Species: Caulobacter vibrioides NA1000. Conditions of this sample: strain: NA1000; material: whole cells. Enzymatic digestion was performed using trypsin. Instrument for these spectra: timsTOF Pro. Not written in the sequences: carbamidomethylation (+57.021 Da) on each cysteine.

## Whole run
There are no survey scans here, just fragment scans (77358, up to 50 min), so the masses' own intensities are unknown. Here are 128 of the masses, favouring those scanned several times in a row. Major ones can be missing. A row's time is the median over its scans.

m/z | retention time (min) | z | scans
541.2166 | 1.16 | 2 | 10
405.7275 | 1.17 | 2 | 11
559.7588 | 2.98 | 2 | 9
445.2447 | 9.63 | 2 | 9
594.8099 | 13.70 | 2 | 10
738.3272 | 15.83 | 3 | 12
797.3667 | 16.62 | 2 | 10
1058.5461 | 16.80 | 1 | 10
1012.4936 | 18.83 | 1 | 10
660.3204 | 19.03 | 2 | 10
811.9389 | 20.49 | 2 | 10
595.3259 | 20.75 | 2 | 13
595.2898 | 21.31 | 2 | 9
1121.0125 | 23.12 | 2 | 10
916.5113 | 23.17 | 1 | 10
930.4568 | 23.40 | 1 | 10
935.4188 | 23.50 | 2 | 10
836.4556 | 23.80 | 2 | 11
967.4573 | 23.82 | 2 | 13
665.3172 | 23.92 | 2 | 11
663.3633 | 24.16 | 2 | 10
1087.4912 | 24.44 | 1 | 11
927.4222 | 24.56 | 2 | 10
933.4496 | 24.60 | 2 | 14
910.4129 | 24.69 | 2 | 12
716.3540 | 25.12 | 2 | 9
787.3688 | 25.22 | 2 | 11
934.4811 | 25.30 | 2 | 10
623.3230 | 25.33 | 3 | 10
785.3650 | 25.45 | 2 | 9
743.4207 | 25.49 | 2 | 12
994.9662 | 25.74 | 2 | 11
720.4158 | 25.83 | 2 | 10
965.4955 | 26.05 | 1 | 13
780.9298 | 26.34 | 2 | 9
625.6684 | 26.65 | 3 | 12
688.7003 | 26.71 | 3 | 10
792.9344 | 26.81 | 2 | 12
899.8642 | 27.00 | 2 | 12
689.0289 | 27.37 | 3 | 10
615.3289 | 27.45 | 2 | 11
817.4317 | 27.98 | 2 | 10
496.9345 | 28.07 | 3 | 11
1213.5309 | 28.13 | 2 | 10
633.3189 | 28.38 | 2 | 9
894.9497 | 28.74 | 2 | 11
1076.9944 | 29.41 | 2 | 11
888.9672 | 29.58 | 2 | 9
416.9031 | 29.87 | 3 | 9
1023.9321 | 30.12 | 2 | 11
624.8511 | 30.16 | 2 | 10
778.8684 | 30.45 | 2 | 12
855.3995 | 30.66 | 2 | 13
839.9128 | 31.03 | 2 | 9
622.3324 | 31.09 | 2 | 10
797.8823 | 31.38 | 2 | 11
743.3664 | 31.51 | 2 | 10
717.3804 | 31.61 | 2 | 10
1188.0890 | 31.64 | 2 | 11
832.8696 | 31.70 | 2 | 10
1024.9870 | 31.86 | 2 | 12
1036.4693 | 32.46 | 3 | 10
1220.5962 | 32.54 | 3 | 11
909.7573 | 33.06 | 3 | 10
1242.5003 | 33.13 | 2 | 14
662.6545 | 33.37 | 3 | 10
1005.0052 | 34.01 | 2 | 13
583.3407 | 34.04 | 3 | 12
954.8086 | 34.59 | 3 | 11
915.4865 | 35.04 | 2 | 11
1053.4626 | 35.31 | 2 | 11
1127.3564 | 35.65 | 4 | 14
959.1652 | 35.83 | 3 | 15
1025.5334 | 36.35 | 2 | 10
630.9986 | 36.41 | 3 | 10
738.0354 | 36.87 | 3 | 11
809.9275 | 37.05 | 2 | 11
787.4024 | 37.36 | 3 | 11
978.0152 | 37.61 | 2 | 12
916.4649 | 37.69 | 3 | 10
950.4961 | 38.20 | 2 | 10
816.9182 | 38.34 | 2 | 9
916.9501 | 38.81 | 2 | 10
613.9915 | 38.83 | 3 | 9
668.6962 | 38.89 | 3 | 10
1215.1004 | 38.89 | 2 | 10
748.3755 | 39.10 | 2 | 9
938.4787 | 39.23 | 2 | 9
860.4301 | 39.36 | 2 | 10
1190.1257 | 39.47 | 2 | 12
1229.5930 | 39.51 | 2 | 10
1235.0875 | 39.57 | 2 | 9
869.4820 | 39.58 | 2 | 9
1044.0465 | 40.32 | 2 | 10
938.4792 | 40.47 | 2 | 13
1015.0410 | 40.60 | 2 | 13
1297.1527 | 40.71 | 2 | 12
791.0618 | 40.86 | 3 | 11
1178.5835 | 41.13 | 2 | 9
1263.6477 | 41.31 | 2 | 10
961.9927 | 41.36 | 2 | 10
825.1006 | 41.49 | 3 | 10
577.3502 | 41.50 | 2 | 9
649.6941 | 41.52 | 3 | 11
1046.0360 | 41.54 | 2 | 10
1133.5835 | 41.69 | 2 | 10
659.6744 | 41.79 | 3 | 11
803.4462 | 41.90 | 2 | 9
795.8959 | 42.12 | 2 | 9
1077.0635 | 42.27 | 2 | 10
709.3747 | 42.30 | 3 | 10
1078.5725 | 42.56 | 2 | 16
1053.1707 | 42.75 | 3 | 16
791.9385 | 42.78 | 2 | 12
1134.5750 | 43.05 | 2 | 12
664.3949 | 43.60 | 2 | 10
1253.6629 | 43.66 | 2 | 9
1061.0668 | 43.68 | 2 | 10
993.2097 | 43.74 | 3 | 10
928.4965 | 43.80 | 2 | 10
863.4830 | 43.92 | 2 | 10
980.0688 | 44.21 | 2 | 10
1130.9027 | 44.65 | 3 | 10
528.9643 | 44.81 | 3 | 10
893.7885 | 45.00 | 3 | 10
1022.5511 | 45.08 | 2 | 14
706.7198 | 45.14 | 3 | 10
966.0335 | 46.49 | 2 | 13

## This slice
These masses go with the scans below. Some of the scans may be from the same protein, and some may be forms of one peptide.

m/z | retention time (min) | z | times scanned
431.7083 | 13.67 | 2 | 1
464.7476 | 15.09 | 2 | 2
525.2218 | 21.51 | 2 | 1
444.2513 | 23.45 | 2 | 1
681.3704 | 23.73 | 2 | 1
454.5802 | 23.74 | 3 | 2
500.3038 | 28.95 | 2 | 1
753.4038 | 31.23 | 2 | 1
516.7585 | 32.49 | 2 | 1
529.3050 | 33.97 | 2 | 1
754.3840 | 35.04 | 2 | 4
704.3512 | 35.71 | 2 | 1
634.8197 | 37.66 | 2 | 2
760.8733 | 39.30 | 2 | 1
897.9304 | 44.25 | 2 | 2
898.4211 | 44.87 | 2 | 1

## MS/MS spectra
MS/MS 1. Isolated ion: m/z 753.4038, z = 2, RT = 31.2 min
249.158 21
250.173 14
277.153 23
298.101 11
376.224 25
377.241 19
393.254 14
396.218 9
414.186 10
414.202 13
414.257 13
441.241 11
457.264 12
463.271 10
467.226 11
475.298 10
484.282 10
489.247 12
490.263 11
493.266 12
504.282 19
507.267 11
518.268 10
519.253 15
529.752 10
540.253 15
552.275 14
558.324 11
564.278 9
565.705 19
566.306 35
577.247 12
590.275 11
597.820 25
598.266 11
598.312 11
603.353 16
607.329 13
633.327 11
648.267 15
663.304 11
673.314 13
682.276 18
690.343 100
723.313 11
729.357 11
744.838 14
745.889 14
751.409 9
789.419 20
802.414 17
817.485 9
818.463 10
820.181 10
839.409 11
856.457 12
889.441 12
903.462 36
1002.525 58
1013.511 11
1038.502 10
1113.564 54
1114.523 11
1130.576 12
Peptide matches: {"LYVQVNVGQETQK": "confident, 99%"}
Explained peaks: 690.34 y6, 1002.53 y9, 1113.56 b10-NH3, 903.46 y8, 376.22 b3, 277.15 b2, 249.16 a2, 789.42 y7, 504.28 b4, 603.35 b5, 414.20 internal VGQE, 673.31 y6-NH3, 856.46 b8-NH3, 1130.58 b10, 633.33 y5

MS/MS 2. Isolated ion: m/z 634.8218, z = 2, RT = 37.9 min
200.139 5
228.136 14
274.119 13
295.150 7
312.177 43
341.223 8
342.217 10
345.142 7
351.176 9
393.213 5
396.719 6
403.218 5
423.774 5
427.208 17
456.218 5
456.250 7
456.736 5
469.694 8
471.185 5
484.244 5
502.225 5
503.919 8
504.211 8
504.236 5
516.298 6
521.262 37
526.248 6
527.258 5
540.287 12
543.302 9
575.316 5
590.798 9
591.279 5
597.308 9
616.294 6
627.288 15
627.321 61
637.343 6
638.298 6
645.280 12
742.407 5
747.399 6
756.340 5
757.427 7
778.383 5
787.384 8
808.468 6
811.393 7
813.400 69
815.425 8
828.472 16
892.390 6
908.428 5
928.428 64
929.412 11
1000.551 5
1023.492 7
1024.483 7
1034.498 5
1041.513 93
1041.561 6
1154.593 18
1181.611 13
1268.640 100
Peptide matches: {"NILDWSLDHR": "possible, 50%", "NLLDWSLDHR": "possible, 50%"}
Mass alone cannot separate the I and L versions.
Explained peaks (best match): 1268.64 precursor, 1041.51 y8, 813.40 y6, 928.43 y7, 627.32 y5, 312.18 y2, 521.26 y8^2, 1154.59 y9, 427.21 y3, 228.14 b2, 274.12 internal WS, 540.29 y4, 341.22 b3, 1024.48 y8-NH3, 456.25 b4, 1023.49 y8-H2O, 295.15 y2-NH3, 200.14 a2

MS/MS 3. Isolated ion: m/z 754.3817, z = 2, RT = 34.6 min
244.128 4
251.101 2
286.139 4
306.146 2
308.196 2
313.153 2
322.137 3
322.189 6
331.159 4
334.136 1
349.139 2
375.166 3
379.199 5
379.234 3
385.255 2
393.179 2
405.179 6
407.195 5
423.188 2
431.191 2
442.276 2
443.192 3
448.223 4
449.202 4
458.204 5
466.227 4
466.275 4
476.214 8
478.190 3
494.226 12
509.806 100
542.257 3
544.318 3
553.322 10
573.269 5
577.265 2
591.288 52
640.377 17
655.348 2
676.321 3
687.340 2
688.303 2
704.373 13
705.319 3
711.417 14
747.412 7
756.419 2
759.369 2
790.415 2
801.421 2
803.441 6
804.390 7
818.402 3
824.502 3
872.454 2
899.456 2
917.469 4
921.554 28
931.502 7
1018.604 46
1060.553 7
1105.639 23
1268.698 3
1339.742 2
Peptide matches: {"VYGQEQVIPGDFR": "confident, 99%"}
Explained peaks: 591.29 y5, 704.37 y6, 494.23 y4, 1060.55 y9, 804.39 b7, 931.50 y8, 322.19 y2, 803.44 y7, 573.27 y5-H2O, 448.22 b4, 917.47 b8, 478.19 internal YGQE, 705.32 b6, 443.19 internal GQEQ, 899.46 b8-H2O, 577.27 b5, 687.34 y6-NH3, 431.19 b4-NH3, 688.30 b6-NH3

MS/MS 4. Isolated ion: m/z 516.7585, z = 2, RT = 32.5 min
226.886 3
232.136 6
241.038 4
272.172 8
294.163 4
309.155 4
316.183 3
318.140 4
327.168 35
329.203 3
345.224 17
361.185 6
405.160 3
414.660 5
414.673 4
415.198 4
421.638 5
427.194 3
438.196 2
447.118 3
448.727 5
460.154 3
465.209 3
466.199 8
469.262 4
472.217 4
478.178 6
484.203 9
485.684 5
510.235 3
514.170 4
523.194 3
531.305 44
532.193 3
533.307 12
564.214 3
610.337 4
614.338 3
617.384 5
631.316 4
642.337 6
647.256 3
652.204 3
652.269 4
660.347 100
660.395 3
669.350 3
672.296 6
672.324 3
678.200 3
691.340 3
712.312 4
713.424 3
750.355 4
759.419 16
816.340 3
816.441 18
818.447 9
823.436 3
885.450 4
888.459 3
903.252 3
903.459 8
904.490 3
Peptide matches: {"ESGVEWLGR": "confident, 99%"}
Explained peaks: 660.35 y5, 531.31 y4, 816.44 y7, 345.22 y3, 759.42 y6, 484.20 b5-H2O, 903.46 y8, 232.14 y2, 642.34 y5-H2O, 885.45 y8-H2O, 415.20 internal VEW, 472.22 internal GVEW

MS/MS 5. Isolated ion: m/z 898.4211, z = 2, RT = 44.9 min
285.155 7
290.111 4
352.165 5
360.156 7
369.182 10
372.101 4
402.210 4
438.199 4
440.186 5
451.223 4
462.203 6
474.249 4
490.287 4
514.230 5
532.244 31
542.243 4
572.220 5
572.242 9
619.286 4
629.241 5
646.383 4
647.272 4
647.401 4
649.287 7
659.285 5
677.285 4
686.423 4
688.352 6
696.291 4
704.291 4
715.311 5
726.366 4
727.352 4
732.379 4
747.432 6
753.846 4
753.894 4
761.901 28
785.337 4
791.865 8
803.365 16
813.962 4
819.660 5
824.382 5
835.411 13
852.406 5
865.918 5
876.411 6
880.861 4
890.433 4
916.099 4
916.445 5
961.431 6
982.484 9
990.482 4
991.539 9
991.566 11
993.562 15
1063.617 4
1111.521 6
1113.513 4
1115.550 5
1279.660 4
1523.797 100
Peptide matches: {"NVADN(deam)GIEFFPMGDIR": "likely, 75%", "other": "unlikely, 25%"}
Explained peaks: 835.41 y7, 982.48 y8, 791.87 y14^2, 285.16 b3, 688.35 y6, 961.43 b9, 1111.52 y9, 572.22 b6

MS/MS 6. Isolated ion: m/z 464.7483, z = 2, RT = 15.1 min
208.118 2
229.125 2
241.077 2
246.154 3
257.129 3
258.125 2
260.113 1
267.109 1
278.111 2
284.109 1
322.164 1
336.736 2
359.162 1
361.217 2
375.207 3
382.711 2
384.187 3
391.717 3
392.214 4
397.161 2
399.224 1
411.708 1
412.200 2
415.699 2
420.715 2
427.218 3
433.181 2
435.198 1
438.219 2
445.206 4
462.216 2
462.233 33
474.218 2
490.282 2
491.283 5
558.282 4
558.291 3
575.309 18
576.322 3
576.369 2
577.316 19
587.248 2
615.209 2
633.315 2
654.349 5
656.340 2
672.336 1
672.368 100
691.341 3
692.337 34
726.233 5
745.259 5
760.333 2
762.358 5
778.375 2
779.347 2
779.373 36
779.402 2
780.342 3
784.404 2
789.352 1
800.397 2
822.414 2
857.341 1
Peptide matches: {"AGQPISEAR": "probable, 95%"}
Explained peaks: 672.37 y6, 462.23 y4, 575.31 y5, 654.35 y6-H2O, 445.21 y4-NH3, 391.72 y7-H2O^2, 558.29 y5-NH3, 427.22 internal PISE, 246.15 y2, 257.13 b3, 420.72 y8-NH3^2

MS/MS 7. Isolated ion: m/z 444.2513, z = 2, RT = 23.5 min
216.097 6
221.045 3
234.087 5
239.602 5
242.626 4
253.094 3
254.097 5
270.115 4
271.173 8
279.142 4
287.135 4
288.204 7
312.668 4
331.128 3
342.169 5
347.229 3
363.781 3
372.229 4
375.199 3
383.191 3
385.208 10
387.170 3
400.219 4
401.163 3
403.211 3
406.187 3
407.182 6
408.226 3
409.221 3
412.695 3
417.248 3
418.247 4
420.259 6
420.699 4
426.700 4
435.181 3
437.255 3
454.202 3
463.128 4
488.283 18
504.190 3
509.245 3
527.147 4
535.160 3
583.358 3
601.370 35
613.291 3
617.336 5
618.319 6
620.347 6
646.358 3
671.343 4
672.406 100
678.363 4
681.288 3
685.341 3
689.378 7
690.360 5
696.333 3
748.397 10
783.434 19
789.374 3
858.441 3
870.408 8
Peptide matches: {"SQALAEIR": "confident, 99%"}
Explained peaks: 672.41 y6, 601.37 y5, 783.43 y7-NH3, 488.28 y4, 385.21 internal ALAE, 271.17 y2-NH3, 288.20 y2, 216.10 b2, 400.22 b4, 287.14 b3, 383.19 b4-NH3, 417.25 y3, 583.36 y5-H2O

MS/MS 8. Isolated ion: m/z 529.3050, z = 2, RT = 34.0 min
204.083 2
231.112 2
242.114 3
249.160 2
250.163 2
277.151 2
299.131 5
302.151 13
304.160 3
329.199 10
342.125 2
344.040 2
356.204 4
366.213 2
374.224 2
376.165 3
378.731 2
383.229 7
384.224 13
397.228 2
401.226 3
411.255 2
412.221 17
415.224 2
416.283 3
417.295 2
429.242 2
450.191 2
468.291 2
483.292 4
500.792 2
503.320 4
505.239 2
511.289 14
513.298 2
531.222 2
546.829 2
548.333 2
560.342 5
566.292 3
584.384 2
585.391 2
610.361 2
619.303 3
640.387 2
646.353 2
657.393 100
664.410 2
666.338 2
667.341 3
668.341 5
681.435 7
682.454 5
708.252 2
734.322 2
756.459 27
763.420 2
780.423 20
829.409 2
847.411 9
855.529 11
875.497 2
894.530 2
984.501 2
Peptide matches: {"AMVVPGSGLVK": "confident, 99%"}
Explained peaks: 657.39 y7, 756.46 y8, 412.22 internal PGSGL, 511.29 internal PGSGLV, 302.15 b3, 855.53 y9, 329.20 y7^2, 560.34 y6, 503.32 y5, 416.28 y4, 401.23 b4, 242.11 internal PGS, 378.73 y8^2

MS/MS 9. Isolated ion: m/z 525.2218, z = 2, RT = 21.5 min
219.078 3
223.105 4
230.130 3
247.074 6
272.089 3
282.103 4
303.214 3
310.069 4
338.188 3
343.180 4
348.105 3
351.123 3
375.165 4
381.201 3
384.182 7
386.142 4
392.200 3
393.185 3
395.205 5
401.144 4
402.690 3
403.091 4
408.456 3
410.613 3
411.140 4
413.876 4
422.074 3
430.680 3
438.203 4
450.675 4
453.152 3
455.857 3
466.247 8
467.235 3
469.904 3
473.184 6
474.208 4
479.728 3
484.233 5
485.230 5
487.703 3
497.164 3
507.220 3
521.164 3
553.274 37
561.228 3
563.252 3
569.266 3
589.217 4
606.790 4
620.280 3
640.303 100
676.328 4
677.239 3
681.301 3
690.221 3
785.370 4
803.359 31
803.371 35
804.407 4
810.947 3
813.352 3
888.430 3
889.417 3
Peptide matches: {"DMYSSAGYR": "confident, 99%"}
Explained peaks: 640.30 y6, 553.27 y5, 803.37 y7, 466.25 y4, 247.07 b2, 395.21 y3, 785.37 y7-H2O, 393.19 y7-H2O^2, 338.19 y2, 497.16 b4, 219.08 a2

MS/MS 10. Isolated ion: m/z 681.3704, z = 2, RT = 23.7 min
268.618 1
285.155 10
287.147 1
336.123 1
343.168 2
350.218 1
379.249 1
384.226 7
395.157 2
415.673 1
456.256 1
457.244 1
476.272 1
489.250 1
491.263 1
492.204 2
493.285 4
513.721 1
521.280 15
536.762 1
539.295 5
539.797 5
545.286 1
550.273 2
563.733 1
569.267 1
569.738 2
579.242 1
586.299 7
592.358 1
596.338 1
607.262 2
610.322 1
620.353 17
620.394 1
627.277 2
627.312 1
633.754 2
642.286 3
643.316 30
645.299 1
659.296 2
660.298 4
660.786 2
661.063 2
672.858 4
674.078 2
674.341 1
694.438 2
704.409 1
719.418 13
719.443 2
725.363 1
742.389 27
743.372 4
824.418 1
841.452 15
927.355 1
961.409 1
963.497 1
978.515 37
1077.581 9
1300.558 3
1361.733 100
Peptide matches: {"NGIVHVVGPEQGR": "confident, 99%"}
Explained peaks: 1361.73 precursor, 978.52 y9, 643.32 y6, 742.39 y7, 620.35 b6, 841.45 y8, 521.28 b5, 719.42 b7, 285.16 b3, 1077.58 y10, 586.30 y5, 384.23 b4, 539.80 y10^2 M+1, 539.30 y10^2, 672.86 precursor-NH3^2, 343.17 y3-NH3, 350.22 internal IVH, 569.27 y5-NH3, 725.36 y7-NH3, 592.36 a6, 489.25 y4, 824.42 y8-NH3

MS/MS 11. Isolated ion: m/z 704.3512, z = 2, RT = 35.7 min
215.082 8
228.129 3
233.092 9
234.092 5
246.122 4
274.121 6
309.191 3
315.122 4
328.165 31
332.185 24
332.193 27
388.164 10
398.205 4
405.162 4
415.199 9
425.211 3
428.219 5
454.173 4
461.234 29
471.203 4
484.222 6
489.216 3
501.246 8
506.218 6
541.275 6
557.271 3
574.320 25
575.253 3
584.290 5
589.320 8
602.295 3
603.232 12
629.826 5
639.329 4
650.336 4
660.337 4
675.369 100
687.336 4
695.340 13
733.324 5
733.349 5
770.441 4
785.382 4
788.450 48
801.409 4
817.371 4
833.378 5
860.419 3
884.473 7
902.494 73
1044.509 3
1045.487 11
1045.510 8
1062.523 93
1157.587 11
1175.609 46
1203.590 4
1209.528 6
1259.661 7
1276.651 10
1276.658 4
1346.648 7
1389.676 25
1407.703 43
Peptide matches: {"MTLCNLTIEGGAK": "confident, 99%"}
Explained peaks: 675.37 y7, 1062.52 y10, 902.49 y9, 788.45 y8, 1175.61 y11, 1407.70 precursor, 328.17 b3-H2O, 461.23 y5, 332.19 y4, 574.32 y6, 695.34 precursor-H2O^2, 603.23 b5-NH3, 1157.59 y11-H2O, 1045.49 y10-NH3, 388.16 internal LCN, 233.09 b2, 215.08 b2-H2O, 501.25 internal LCNL, 274.12 internal LC, 629.83 y12-H2O^2, 1276.66 y12, 770.44 y8-H2O, 1044.51 y10-H2O, 489.22 internal TLCN

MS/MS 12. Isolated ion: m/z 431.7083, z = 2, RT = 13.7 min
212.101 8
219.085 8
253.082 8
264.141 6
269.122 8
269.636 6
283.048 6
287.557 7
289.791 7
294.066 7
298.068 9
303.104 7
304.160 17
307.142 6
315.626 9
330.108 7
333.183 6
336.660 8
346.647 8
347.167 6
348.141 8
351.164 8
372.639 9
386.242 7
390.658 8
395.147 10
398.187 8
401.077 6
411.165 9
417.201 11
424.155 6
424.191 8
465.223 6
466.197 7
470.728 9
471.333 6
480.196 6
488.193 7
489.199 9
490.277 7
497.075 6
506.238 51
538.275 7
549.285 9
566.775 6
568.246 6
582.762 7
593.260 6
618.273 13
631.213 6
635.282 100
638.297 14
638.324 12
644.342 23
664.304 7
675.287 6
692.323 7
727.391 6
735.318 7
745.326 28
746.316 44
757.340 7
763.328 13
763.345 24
Peptide matches: {"VQEAMER": "probable, 95%"}
Explained peaks: 635.28 y5, 506.24 y4, 746.32 y6-NH3, 745.33 y6-H2O, 763.35 y6, 304.16 y2

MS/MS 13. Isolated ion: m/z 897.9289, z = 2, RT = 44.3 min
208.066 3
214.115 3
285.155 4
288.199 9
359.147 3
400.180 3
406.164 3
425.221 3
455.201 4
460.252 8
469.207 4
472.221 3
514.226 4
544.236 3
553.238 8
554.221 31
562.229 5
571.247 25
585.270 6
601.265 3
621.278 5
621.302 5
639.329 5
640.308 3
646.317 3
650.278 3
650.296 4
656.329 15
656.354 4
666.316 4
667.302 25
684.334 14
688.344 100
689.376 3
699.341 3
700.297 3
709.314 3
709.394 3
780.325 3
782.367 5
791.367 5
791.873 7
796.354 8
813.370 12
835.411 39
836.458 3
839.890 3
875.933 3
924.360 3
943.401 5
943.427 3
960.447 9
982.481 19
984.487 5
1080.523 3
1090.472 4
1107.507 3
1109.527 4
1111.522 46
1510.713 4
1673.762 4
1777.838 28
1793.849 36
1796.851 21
Peptide matches: {"NVADNGIEFFPMGDIR": "confident, 99%"}
Explained peaks: 688.34 y6, 1111.52 y9, 835.41 y7, 554.22 b6-NH3, 571.25 b6, 667.30 b7-NH3, 982.48 y8, 684.33 b7, 813.37 b8, 288.20 y2, 960.45 b9, 460.25 y4, 553.24 b6-H2O, 796.35 b8-NH3, 791.87 y14^2 M+1, 791.37 y14^2, 782.37 y14-H2O^2, 666.32 b7-H2O, 514.23 b5, 1090.47 b10-NH3, 285.16 b3, 1510.71 y13, 943.43 b9-NH3, 214.12 b2, 400.18 b4, 1107.51 b10

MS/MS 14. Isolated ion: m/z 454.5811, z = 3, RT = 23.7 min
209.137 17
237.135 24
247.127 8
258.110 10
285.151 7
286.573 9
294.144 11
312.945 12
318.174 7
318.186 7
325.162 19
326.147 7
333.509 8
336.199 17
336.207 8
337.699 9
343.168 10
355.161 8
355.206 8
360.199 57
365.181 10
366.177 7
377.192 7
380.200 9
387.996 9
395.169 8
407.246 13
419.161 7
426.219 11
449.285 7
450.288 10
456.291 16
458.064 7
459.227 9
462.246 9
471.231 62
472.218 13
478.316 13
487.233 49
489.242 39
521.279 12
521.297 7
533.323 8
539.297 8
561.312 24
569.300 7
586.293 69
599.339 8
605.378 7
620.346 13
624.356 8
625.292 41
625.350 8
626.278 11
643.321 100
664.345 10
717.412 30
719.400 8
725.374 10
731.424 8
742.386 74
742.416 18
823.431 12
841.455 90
The same neutral mass as scan 10, at another charge and at about the same time. Shared peaks include that scan's b5, b6, y4, y5, y6, y7, y8 and y10^2.
Peptide matches: {"NGIVHVVGPEQGR": "confident, 99%"}
Explained peaks: 643.32 y6, 841.46 y8, 742.39 y7, 586.29 y5, 471.23 y4-H2O, 360.20 y3, 489.24 y4, 237.14 internal VH, 620.35 b6, 472.22 y4-NH3, 823.43 y8-H2O, 521.28 b5, 626.28 y6-NH3, 258.11 internal EQ, 343.17 y3-NH3, 624.36 y12^2, 539.30 y10^2, 355.16 internal PEQ, 285.15 b3, 449.29 internal IVHV

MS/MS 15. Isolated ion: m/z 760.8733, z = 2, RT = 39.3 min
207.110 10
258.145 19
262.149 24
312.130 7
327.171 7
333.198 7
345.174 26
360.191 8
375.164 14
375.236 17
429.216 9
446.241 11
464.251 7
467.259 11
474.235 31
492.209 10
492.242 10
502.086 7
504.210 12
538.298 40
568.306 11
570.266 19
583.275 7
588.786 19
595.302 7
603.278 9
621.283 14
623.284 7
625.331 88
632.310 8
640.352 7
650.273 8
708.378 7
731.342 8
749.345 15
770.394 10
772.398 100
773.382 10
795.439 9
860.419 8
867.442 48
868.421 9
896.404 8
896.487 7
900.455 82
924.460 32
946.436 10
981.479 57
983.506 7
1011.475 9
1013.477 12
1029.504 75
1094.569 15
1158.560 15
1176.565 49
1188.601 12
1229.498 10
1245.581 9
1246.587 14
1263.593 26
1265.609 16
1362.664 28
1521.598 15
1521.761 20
Peptide matches: {"SAVSFEQFSYLSR": "confident, 99%"}
Explained peaks: 772.40 y6, 625.33 y5, 900.46 y7, 1029.50 y8, 1176.57 y9, 538.30 y4, 474.24 b5-H2O, 1362.66 y11, 1263.59 y10, 345.17 b4, 262.15 y2, 258.15 b3, 588.79 y9^2, 375.24 y3, 1158.56 y9-H2O, 749.35 b7, 621.28 b6, 1246.59 y10-NH3, 492.24 b5, 492.21 internal SFEQ, 868.42 a8, 603.28 b6-H2O, 1011.48 y8-H2O, 1245.58 y10-H2O, 896.40 b8, 632.31 y10^2, 731.34 b7-H2O, 464.25 a5, 327.17 b4-H2O
Probable co-eluting peptide: AVASPAAAGVTYELGGPTVYTMR/3 at m/z 761.39, with 568.31 b7, 570.27 y4, 795.44 b10, 867.44 y7, 896.49 b11, 924.46 y8, 981.48 y9, 1094.57 y10

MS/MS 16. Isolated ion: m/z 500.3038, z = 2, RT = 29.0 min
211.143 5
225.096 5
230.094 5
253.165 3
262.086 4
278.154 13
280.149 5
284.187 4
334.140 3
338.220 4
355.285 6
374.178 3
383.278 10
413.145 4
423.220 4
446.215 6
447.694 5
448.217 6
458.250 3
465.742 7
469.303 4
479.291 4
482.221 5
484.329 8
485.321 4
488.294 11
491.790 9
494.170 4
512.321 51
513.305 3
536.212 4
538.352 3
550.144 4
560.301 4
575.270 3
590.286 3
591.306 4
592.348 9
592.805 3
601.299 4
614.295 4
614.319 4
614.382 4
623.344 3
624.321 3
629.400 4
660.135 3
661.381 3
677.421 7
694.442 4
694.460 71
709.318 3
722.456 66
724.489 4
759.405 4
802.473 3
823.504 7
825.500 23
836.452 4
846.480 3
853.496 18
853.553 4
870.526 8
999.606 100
Peptide matches: no peptide assigned

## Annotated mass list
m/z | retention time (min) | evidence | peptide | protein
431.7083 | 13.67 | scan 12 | VQEAMER | Pyridoxal phosphate homeostasis protein (A0A0H3CCP0)
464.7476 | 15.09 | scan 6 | AGQPISEAR | leuC
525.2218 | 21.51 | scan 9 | DMYSSAGYR | Type I restriction-modification system specificity subunit (A0A0H3C7H7)
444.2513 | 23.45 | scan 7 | SQALAEIR | Pyridoxal phosphate homeostasis protein (A0A0H3CCP0)
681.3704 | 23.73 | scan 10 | NGIVHVVGPEQGR | leuC
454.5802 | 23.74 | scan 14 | NGIVHVVGPEQGR | leuC
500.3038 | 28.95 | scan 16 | unknown | -
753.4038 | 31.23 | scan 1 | LYVQVNVGQETQK | Pyridoxal phosphate homeostasis protein (A0A0H3CCP0)
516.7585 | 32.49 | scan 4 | ESGVEWLGR | Type I restriction-modification system specificity subunit (A0A0H3C7H7)
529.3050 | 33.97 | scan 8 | AMVVPGSGLVK | leuC
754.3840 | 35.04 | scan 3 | VYGQEQVIPGDFR | Type I restriction-modification system specificity subunit (A0A0H3C7H7)
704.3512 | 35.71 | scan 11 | MTLCNLTIEGGAK | leuC
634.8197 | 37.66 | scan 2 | NILDWSLDHR (I or L uncertain) | acrB
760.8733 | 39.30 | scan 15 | SAVSFEQFSYLSR | Type I restriction-modification system specificity subunit (A0A0H3C7H7)
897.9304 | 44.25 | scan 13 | NVADNGIEFFPMGDIR | leuC
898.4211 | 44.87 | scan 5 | NVADN(deam)GIEFFPMGDIR (uncertain) | leuC, if the peptide is right

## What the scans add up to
- Scans 1, 7 and 12: 3 peptides of Pyridoxal phosphate homeostasis protein (CCNA_03861, A0A0H3CCP0). These scans cover residues 2-9, 56-62 and 118-130 of its 217 residues.
- Scans 3, 4, 9 and 15: 4 peptides of Type I restriction-modification system specificity subunit (CCNA_00657, A0A0H3C7H7). These scans cover residues 11-19, 265-286 and 357-369 of its 450 residues.
- Scans 6, 8, 10, 11, 13 and 14: 5 peptides of 3-isopropylmalate dehydratase large subunit (leuC, B8GY66). These scans cover residues 92-120, 220-232, 333-341 and 381-391 of its 479 residues. Scan 5 may belong here too.